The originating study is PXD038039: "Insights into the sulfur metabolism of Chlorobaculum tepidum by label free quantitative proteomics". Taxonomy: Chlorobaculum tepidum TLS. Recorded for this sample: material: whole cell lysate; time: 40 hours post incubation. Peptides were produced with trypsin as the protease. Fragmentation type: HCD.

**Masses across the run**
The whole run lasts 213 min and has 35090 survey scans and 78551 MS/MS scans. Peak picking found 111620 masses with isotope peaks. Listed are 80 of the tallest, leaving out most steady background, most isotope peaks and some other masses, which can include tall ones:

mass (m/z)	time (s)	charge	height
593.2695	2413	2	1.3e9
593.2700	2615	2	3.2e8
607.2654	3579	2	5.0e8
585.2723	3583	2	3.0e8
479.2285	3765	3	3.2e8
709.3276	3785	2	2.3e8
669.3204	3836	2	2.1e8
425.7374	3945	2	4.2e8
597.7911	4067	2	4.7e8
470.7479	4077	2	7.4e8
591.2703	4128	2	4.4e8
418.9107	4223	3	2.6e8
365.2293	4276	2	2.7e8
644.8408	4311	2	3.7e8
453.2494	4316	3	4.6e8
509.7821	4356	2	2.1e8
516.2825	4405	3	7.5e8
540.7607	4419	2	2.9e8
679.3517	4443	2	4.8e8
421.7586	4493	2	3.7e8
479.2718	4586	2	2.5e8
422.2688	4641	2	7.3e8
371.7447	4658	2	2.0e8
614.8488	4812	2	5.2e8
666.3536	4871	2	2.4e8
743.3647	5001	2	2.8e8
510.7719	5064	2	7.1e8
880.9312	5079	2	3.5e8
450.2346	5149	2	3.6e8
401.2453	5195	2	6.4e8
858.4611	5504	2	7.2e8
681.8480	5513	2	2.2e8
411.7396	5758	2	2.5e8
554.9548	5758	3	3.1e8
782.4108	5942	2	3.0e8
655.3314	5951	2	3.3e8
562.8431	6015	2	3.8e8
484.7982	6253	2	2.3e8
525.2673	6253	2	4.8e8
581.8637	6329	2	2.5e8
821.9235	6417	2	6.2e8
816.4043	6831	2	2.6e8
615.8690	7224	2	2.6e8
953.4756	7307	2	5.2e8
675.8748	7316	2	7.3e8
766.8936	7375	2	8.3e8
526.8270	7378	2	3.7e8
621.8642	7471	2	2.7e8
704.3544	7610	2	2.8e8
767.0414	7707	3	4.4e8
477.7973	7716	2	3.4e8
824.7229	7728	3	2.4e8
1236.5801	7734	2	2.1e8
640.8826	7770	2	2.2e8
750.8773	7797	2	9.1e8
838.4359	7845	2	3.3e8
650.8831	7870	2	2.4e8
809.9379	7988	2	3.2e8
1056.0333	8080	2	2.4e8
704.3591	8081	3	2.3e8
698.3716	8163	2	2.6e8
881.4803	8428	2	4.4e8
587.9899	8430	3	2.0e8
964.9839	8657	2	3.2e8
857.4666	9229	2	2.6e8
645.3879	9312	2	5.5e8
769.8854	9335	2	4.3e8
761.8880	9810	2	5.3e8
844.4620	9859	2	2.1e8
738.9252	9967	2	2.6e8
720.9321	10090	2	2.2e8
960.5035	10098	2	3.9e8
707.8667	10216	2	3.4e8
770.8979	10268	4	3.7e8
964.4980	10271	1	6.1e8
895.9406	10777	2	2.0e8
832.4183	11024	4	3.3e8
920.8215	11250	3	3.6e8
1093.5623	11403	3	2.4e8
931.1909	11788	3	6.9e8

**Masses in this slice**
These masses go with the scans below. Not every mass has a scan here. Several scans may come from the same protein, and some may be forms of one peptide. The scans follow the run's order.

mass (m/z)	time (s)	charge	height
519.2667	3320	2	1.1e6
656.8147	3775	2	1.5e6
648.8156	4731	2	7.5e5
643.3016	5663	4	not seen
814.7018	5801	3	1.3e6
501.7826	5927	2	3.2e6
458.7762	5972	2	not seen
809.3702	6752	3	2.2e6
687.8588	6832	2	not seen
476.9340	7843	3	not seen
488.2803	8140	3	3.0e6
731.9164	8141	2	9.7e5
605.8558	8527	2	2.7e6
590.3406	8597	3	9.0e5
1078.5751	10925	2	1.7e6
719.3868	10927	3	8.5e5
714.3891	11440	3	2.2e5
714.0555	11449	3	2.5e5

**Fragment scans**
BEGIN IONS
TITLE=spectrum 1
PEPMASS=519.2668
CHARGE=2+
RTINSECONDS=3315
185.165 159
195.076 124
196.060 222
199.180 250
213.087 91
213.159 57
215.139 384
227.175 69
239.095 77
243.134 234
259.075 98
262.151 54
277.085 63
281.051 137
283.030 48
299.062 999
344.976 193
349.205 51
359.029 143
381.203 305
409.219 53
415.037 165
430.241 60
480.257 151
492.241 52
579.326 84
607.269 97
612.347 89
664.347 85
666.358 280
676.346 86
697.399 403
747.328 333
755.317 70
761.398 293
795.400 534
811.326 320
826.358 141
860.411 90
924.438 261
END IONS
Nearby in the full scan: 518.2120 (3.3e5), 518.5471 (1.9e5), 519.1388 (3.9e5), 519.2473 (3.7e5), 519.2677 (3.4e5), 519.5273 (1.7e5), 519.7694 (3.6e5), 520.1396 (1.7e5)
Best hit: IEESVAYAR (0.99)
Source protein: Ribosomal protein uS12 methylthiotransferase RimO (rimO, Q8KCL7)
Ion assignments: y3 = 409.219 | y4 = 480.257 | y5 = 579.326 | y6 = 666.358 | y7 = 795.400 | y8 = 924.438 | b2 = 243.134 | a2 = 215.139

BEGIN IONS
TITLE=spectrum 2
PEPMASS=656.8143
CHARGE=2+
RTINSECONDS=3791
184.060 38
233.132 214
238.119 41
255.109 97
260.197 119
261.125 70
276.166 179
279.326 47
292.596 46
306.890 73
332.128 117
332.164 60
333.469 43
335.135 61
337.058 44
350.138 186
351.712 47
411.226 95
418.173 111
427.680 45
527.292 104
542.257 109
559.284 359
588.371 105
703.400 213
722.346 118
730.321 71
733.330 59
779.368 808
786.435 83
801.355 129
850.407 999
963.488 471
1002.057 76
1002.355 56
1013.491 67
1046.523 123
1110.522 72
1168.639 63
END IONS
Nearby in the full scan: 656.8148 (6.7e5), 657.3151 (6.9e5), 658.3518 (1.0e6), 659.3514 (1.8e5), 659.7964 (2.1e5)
Best hit: TTM[Oxidation]IAGYPGETR (0.99)
Source protein: Ribosomal protein uS12 methylthiotransferase RimO (rimO, Q8KCL7)
Ion assignments: y2 = 276.166 | y5 = 559.284 | y6 = 722.346 | y7 = 779.368 | y8 = 850.407 | y9 = 963.488 | y10 = 1110.522 | b3 = 350.138 | y5-NH3 = 542.257 | y10-CH4SO = 1046.523 | b3-H2O = 332.128 | internal-M[Oxidation]I-CO = 233.132 | internal-M[Oxidation]I = 261.125 | internal-M[Oxidation]IA = 332.164

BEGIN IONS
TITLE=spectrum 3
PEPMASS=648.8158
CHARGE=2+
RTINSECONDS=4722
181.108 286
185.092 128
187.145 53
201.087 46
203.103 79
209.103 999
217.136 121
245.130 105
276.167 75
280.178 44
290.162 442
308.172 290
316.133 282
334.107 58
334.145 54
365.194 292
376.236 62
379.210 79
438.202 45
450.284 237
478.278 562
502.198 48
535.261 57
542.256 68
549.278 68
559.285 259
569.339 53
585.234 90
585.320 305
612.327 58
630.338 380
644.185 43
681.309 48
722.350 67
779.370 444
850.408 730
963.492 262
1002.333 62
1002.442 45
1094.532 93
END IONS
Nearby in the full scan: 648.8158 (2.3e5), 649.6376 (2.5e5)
Compared with scan 2, this peptide measures about 16.00 Da lighter. Recurring here: scan 2's y2, y5, y6, y7, y8 and y9. Shifted by that mass: scan 2's b3 to 334.145, y10 to 1094.532.
Best hit: TTMIAGYPGETR (0.99)
Source protein: Ribosomal protein uS12 methylthiotransferase RimO (rimO, Q8KCL7)
Ion assignments: y2 = 276.167 | y5 = 559.285 | y6 = 722.350 | y7 = 779.370 | y8 = 850.408 | y9 = 963.492 | y10 = 1094.532 | b2 = 203.103 | b3 = 334.145 | y5-NH3 = 542.256 | b2-H2O = 185.092 | b3-H2O = 316.133

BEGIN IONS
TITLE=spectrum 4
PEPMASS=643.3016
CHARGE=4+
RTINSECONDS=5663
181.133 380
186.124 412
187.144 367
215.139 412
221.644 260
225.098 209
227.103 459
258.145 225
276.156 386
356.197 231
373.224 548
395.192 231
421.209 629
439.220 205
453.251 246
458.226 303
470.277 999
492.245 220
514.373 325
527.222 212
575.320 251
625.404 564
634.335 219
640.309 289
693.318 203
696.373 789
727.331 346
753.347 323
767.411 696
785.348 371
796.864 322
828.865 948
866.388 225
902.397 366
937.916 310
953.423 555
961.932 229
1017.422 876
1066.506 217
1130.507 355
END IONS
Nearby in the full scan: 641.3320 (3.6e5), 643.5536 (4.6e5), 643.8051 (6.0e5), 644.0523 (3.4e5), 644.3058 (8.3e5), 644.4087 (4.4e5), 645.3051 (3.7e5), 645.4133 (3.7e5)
Best hit: KFPPPEAFSSQSHISSM[Oxidation]EQYEK (0.90)
Source protein: Acetyl-coenzyme A synthetase (acsA, Q8KBY0)
Ion assignments: y2 = 276.156 | y3 = 439.220 | y8 = 1017.422 | y9 = 1130.507 | y13^2+ = 785.348 | y14^2+ = 828.865 | y15^2+ = 902.397 | y16^2+ = 937.916 | b3 = 373.224 | b4 = 470.277 | b6 = 696.373 | b7 = 767.411 | y2-H2O = 258.145 | y3-H2O = 421.209 | y7-CH4SO = 866.388 | y8-CH4SO = 953.423 | y9-CH4SO = 1066.506 | y13-CH4SO^2+ = 753.347 | y14-CH4SO^2+ = 796.864 | b3-NH3 = 356.197 | b4-NH3 = 453.251 | internal-SH = 225.098 | internal-PE = 227.103 | internal-PPEA = 395.192 | internal-PPPEA = 492.245

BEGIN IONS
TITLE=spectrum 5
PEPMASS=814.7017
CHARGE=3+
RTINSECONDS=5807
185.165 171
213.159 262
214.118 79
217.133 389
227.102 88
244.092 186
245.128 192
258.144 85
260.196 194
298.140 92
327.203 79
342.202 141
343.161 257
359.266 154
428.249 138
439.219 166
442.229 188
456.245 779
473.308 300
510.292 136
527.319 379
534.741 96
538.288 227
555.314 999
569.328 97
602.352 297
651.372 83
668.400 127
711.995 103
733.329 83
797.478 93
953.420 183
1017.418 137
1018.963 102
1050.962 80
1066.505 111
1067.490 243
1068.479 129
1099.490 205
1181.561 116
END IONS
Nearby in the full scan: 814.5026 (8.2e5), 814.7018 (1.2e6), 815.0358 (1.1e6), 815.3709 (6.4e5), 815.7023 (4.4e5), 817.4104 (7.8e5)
Compared with scan 4, the neutral mass is about 128.09 Da lighter. Recurring here: scan 4's y3 and y8. Moved by the same mass: scan 4's b3 to 245.128 (b2 here).
Best hit: FPPPEAFSSQSHISSM[Oxidation]EQYEK (0.60)
Source protein: Acetyl-coenzyme A synthetase (acsA, Q8KBY0), if the peptide is right
Ion assignments: y3 = 439.219 | y8 = 1017.418 | y18^2+ = 1050.962 | y19^2+ = 1099.490 | y19^3+ = 733.329 | b2 = 245.128 | y2-H2O = 258.144 | y8-CH4SO = 953.420 | y9-CH4SO = 1066.505 | y18-CH4SO^2+ = 1018.963 | y19-CH4SO^2+ = 1067.490 | a2 = 217.133

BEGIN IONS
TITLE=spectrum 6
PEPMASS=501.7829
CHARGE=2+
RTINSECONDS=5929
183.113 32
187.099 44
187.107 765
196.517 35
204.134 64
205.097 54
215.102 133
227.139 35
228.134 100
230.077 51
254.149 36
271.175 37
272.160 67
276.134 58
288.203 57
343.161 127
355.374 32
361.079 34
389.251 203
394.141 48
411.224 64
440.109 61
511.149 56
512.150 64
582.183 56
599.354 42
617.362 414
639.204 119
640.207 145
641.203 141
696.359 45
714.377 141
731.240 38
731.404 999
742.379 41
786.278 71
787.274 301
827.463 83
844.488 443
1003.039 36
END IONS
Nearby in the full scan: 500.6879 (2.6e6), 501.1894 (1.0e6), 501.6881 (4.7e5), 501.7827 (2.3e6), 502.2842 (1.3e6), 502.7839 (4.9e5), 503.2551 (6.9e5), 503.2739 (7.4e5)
Best hit: SALNDLTLR (0.99)
Source protein: Ribosomal protein uS12 methylthiotransferase RimO (rimO, Q8KCL7)
Ion assignments: y2 = 288.203 | y3 = 389.251 | y5 = 617.362 | y6 = 731.404 | y7 = 844.488 | b3 = 272.160 | y2-NH3 = 271.175 | y5-H2O = 599.354 | y6-NH3 = 714.377 | y7-NH3 = 827.463 | b3-H2O = 254.149 | internal-LN = 228.134 | internal-ND = 230.077 | internal-LND = 343.161

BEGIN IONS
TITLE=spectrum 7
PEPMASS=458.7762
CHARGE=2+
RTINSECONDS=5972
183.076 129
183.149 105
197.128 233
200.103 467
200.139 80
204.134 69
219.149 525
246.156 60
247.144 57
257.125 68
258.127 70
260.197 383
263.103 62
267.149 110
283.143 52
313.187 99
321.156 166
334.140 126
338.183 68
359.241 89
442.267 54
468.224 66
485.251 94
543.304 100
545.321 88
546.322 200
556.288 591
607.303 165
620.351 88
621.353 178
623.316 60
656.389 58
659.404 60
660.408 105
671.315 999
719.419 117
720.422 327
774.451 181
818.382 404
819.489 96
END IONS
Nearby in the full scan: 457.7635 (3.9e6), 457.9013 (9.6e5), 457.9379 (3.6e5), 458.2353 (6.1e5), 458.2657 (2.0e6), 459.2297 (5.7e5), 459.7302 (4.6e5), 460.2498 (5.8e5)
Best hit: KLEGQTLK (0.45) or PVVGFIAGR isolated at M+1 (0.10)
Source protein: Ribosomal protein uS12 methylthiotransferase RimO (rimO, Q8KCL7), if the peptide is right
Ion assignments (top candidate): y2 = 260.197 | y5 = 546.322 | y6^2+ = 338.183
Another precursor seems to contribute: AANLWLAR/2 at m/z 457.76, with y2 = 246.156 | b3 = 257.125 | y3 = 359.241 | y4 = 545.321 | b5 = 556.288

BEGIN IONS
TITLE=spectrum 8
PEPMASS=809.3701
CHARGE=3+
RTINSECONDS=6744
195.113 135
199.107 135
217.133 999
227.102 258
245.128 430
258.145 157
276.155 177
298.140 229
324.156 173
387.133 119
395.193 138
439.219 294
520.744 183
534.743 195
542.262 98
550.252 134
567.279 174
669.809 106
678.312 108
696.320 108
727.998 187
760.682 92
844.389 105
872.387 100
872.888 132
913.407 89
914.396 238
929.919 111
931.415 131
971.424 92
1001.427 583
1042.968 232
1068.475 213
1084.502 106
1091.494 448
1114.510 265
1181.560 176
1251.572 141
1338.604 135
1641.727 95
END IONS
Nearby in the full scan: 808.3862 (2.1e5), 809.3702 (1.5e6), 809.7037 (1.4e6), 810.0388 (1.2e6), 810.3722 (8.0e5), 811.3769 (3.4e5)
Best hit: FPPPEAFSSQSHISSMEQYEK (0.99)
Source protein: Acetyl-coenzyme A synthetase (acsA, Q8KBY0)
Ion assignments: y2 = 276.155 | y3 = 439.219 | y4 = 567.279 | y5 = 696.320 | y7 = 914.396 | y8 = 1001.427 | y9 = 1114.510 | y10 = 1251.572 | y11 = 1338.604 | y11^2+ = 669.809 | y16^2+ = 929.919 | y18^2+ = 1042.968 | y19^2+ = 1091.494 | y19^3+ = 727.998 | b2 = 245.128 | y2-H2O = 258.145 | y4-NH3 = 550.252 | y5-H2O = 678.312 | a2 = 217.133 | internal-PP = 195.113 | internal-PE-CO = 199.107 | internal-PE = 227.102 | internal-PEA = 298.140 | internal-PPE = 324.156 | internal-PPEA = 395.193 | internal-PPEAF = 542.262

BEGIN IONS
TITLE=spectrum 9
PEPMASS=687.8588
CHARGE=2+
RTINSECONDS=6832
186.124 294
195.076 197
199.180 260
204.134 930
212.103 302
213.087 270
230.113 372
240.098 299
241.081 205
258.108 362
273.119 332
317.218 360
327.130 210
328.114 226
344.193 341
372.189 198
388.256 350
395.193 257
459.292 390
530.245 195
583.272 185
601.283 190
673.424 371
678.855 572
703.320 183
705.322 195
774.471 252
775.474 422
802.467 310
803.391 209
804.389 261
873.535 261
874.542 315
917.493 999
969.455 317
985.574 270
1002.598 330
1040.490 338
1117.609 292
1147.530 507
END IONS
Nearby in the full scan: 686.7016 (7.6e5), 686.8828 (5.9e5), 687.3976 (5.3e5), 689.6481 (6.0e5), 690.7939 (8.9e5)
Best hit: QESIDETLAAIGK (0.99)
Source protein: Ribosomal protein uS12 methylthiotransferase RimO (rimO, Q8KCL7)
Ion assignments: y2 = 204.134 | y3 = 317.218 | y4 = 388.256 | y5 = 459.292 | y7 = 673.424 | y8 = 802.467 | y9 = 917.493 | y11 = 1117.609 | b2 = 258.108 | y2-H2O = 186.124 | b2-H2O = 240.098 | b2-NH3 = 241.081 | b3-H2O = 327.130 | b3-NH3 = 328.114 | b9-H2O = 969.455 | b10-H2O = 1040.490 | a2 = 230.113 | p-H2O^2+ = 678.855
Another precursor seems to contribute: SGAGVQVLATASALK/2 at m/z 686.89, with b4 = 273.119 | b5 = 372.189 | y8 = 774.471 | y9 = 873.535

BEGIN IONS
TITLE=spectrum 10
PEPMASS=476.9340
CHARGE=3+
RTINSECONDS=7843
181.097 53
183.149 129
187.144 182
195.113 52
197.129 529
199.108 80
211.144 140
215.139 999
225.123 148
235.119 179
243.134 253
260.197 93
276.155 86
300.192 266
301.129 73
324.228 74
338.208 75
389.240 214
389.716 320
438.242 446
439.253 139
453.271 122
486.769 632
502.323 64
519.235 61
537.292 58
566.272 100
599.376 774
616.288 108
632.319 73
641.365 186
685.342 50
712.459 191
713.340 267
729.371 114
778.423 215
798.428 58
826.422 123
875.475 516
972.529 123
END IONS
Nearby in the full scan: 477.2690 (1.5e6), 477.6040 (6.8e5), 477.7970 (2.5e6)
Best hit: ELLTPPHYAFLK (0.99)
Source protein: Ribosomal protein uS12 methylthiotransferase RimO (rimO, Q8KCL7)
Ion assignments: y2 = 260.197 | y5 = 641.365 | y6 = 778.423 | y6^2+ = 389.716 | y7 = 875.475 | y7^2+ = 438.242 | y8 = 972.529 | y8^2+ = 486.769 | y9^2+ = 537.292 | b2 = 243.134 | b2-H2O = 225.123 | b3-H2O = 338.208 | b4-H2O = 439.253 | a2 = 215.139 | internal-TP-H2O = 181.097 | internal-PP = 195.113 | internal-TP = 199.108 | internal-PH = 235.119 | internal-HY = 301.129 | internal-HYAF = 519.235 | internal-PPHYA = 566.272 | internal-PHYAF = 616.288 | internal-PPHYAF = 713.340 | internal-PHYAFL = 729.371
Another precursor seems to contribute: ELLPILEK/2 at m/z 477.80, with y2 = 276.155 | y3 = 389.240 | b4 = 453.271 | y4 = 502.323 | y5 = 599.376 | y6 = 712.459

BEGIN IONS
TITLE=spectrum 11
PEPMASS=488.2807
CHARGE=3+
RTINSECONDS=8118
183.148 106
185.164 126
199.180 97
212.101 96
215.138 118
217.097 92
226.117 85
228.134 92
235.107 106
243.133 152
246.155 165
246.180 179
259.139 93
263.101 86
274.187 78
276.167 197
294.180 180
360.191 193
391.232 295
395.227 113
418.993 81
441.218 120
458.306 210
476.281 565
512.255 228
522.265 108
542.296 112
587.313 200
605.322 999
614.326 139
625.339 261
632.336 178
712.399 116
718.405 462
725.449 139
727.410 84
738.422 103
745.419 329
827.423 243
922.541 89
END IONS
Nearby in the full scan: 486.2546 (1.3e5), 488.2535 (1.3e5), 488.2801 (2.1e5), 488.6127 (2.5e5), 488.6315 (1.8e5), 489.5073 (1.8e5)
Best hit: FKAPSTLIESITR (0.90)
Source protein: Putative zinc-finger domain-containing protein (CT0647, Q8KEN9)
Ion assignments: y4 = 476.281 | y5 = 605.322 | y6 = 718.405 | b2 = 276.167 | b6 = 632.336 | b7 = 745.419 | y2-NH3 = 259.139 | y5-H2O = 587.313 | b6-H2O = 614.326 | b7-H2O = 727.410 | internal-TL = 215.138 | internal-IE = 243.133

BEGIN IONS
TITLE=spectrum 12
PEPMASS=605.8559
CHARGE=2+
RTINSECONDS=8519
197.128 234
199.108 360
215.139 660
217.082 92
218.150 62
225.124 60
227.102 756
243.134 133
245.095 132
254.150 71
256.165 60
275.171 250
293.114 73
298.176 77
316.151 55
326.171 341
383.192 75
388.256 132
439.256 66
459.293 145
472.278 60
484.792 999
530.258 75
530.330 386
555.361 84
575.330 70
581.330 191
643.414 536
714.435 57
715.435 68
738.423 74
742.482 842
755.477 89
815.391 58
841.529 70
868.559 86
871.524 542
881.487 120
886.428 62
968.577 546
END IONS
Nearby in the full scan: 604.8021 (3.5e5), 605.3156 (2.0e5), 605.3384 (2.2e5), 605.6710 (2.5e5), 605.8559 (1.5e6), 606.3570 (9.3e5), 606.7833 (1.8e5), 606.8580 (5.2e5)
Best hit: ELPEVLAAIGAK (0.99)
Source protein: Ribosomal protein uS12 methylthiotransferase RimO (rimO, Q8KCL7)
Ion assignments: y2 = 218.150 | y3 = 275.171 | y4 = 388.256 | y5 = 459.293 | y6 = 530.330 | y7 = 643.414 | y8 = 742.482 | y9 = 871.524 | y10 = 968.577 | y10^2+ = 484.792 | b2 = 243.134 | b2-H2O = 225.124 | a2 = 215.139 | internal-PE-CO = 199.108 | internal-PE = 227.102 | internal-LAA = 256.165 | internal-PEV = 326.171 | internal-LPEV = 439.256 | internal-PEVLAA = 581.330

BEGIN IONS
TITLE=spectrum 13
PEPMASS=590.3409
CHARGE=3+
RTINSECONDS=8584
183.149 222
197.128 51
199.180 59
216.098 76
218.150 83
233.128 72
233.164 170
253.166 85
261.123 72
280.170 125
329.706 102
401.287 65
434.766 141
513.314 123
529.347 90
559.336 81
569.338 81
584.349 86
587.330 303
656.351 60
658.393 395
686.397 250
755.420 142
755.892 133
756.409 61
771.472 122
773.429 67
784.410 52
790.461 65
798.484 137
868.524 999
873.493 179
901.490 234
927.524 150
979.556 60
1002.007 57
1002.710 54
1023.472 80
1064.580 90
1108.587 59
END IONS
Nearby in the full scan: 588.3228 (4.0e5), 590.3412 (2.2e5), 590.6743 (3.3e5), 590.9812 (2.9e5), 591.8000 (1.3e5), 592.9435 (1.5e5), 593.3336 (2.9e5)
Best hit: IRGPYVSQPIEQLLR (0.99)
Source protein: Ribosomal protein uS12 methylthiotransferase RimO (rimO, Q8KCL7)
Ion assignments: y3 = 401.287 | y4 = 529.347 | y5 = 658.393 | y6 = 771.472 | y7 = 868.524 | y7^2+ = 434.766 | b5 = 587.330 | b6 = 686.397 | b7 = 773.429 | b8 = 901.490 | y8-NH3 = 979.556 | b2-NH3 = 253.166 | b7-H2O = 755.420 | b7-NH3 = 756.409 | a5 = 559.336 | a8 = 873.493 | internal-SQ = 216.098 | internal-PY-CO = 233.128 | internal-PY = 261.123
Another precursor seems to contribute: FLPYWHETIAPQIR/3 at m/z 590.98, with y4 = 513.314 | y5 = 584.349 | y7 = 798.484 | y8 = 927.524 | y9 = 1064.580

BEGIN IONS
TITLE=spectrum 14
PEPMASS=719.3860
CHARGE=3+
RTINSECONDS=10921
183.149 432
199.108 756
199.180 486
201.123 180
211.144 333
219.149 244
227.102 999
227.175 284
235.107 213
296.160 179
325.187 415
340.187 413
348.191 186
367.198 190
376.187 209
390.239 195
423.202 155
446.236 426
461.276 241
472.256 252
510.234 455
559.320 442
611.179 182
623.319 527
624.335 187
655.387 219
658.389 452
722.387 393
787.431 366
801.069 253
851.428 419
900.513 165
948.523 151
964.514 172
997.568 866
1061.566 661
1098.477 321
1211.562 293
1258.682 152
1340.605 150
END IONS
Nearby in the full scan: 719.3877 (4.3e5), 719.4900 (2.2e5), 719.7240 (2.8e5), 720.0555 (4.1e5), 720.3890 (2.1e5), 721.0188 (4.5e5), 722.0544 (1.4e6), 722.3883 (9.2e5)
Best hit: LLYAYPLNFPLEVISTM[Oxidation]R (0.99)
Source protein: Ribosomal protein uS12 methylthiotransferase RimO (rimO, Q8KCL7)
Ion assignments: y3 = 423.202 | y4 = 510.234 | y5 = 623.319 | y6 = 722.387 | y7 = 851.428 | y8 = 964.514 | y9 = 1061.566 | b2 = 227.175 | b3 = 390.239 | b4 = 461.276 | b5 = 624.335 | b8 = 948.523 | y4-CH4SO = 446.236 | y5-CH4SO = 559.320 | y6-CH4SO = 658.389 | y7-CH4SO = 787.431 | y8-CH4SO = 900.513 | y9-CH4SO = 997.568 | y11-CH4SO = 1258.682 | a2 = 199.180 | internal-PLN = 325.187 | internal-PLE = 340.187 | internal-LYA = 348.191 | internal-PLNF = 472.256

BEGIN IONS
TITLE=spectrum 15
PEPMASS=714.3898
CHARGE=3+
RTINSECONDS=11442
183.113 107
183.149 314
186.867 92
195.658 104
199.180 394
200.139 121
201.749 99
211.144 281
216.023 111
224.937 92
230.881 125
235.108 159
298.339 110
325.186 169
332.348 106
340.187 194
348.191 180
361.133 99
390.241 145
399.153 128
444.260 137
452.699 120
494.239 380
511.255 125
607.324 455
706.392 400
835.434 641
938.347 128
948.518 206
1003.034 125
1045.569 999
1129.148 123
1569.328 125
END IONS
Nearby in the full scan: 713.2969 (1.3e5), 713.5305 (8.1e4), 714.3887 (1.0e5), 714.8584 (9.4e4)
Best hit: LLYAYPLNFPLEVISTMR isolated at M+1 (0.90)
Source protein: Ribosomal protein uS12 methylthiotransferase RimO (rimO, Q8KCL7)
Ion assignments: y4 = 494.239 | y5 = 607.324 | y6 = 706.392 | y7 = 835.434 | y9 = 1045.569 | b3 = 390.241 | b8 = 948.518 | a2 = 199.180 | internal-PL-CO = 183.149 | internal-PL = 211.144 | internal-YA = 235.108 | internal-PLN = 325.186 | internal-PLE = 340.187 | internal-LYA = 348.191 | internal-LYAY = 511.255

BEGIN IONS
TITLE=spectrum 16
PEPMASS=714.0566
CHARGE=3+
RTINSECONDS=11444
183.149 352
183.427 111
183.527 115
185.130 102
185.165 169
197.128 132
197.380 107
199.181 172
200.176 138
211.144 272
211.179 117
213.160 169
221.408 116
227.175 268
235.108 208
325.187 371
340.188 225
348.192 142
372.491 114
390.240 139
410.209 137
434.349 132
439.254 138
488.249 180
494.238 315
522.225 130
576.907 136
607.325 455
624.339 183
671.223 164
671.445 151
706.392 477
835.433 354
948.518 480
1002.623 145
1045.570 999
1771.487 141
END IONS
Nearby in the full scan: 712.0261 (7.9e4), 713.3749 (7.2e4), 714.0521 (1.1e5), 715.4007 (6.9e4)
Against scan 14, the neutral mass is about 15.99 Da lighter. Shared peaks include that scan's b2, b3, b5 and b8. Shifted by that mass: that scan's y4 to 494.238, y5 to 607.325, y6 to 706.392, y7 to 835.433, y9 to 1045.570.
Best hit: LLYAYPLNFPLEVISTMR (0.99)
Source protein: Ribosomal protein uS12 methylthiotransferase RimO (rimO, Q8KCL7)
Ion assignments: y4 = 494.238 | y5 = 607.325 | y6 = 706.392 | y7 = 835.433 | y9 = 1045.570 | b2 = 227.175 | b3 = 390.240 | b5 = 624.339 | b8 = 948.518 | a2 = 199.181 | internal-PL-CO = 183.149 | internal-VI-CO = 185.165 | internal-PL = 211.144 | internal-VI = 213.160 | internal-YA = 235.108 | internal-PLN = 325.187 | internal-PLE = 340.188 | internal-LYA = 348.192 | internal-PLEV = 439.254 | internal-YPLN = 488.249

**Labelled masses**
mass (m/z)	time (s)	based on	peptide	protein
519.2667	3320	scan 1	IEESVAYAR	rimO
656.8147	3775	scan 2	TTM[Oxidation]IAGYPGETR	rimO
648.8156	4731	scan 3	TTMIAGYPGETR	rimO
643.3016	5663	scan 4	KFPPPEAFSSQSHISSM[Oxidation]EQYEK	acsA
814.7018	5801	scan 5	FPPPEAFSSQSHISSM[Oxidation]EQYEK (uncertain)	acsA, if the peptide is right
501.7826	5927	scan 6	SALNDLTLR	rimO
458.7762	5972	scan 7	KLEGQTLK (only a guess)	rimO, if the peptide is right
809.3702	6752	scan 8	FPPPEAFSSQSHISSMEQYEK	acsA
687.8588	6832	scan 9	QESIDETLAAIGK	rimO
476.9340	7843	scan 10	ELLTPPHYAFLK	rimO
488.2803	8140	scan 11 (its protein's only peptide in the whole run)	FKAPSTLIESITR	Putative zinc-finger domain-containing protein (Q8KEN9) (rests on one peptide)
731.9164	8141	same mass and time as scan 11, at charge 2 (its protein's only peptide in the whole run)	FKAPSTLIESITR	Putative zinc-finger domain-containing protein (Q8KEN9) (rests on one peptide)
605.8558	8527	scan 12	ELPEVLAAIGAK	rimO
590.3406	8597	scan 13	IRGPYVSQPIEQLLR	rimO
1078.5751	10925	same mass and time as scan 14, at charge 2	LLYAYPLNFPLEVISTM[Oxidation]R	rimO
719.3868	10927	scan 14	LLYAYPLNFPLEVISTM[Oxidation]R	rimO
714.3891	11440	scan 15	LLYAYPLNFPLEVISTMR isolated at M+1	rimO
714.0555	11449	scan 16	LLYAYPLNFPLEVISTMR	rimO

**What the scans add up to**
- Scans 1, 2, 3, 6, 9, 10, 12, 13, 14, 15 and 16: 8 peptides of Ribosomal protein uS12 methylthiotransferase RimO (rimO, Q8KCL7). These scans cover residues 62-74, 112-123, 133-144, 161-175, 206-214, 225-242, 293-304 and 381-389 of its 434 residues. Scan 7 may belong here too.
- Scans 4 and 8: 2 peptides of Acetyl-coenzyme A synthetase (acsA, Q8KBY0). These scans cover residues 23-44 of its 659 residues. Scan 5 may belong here too.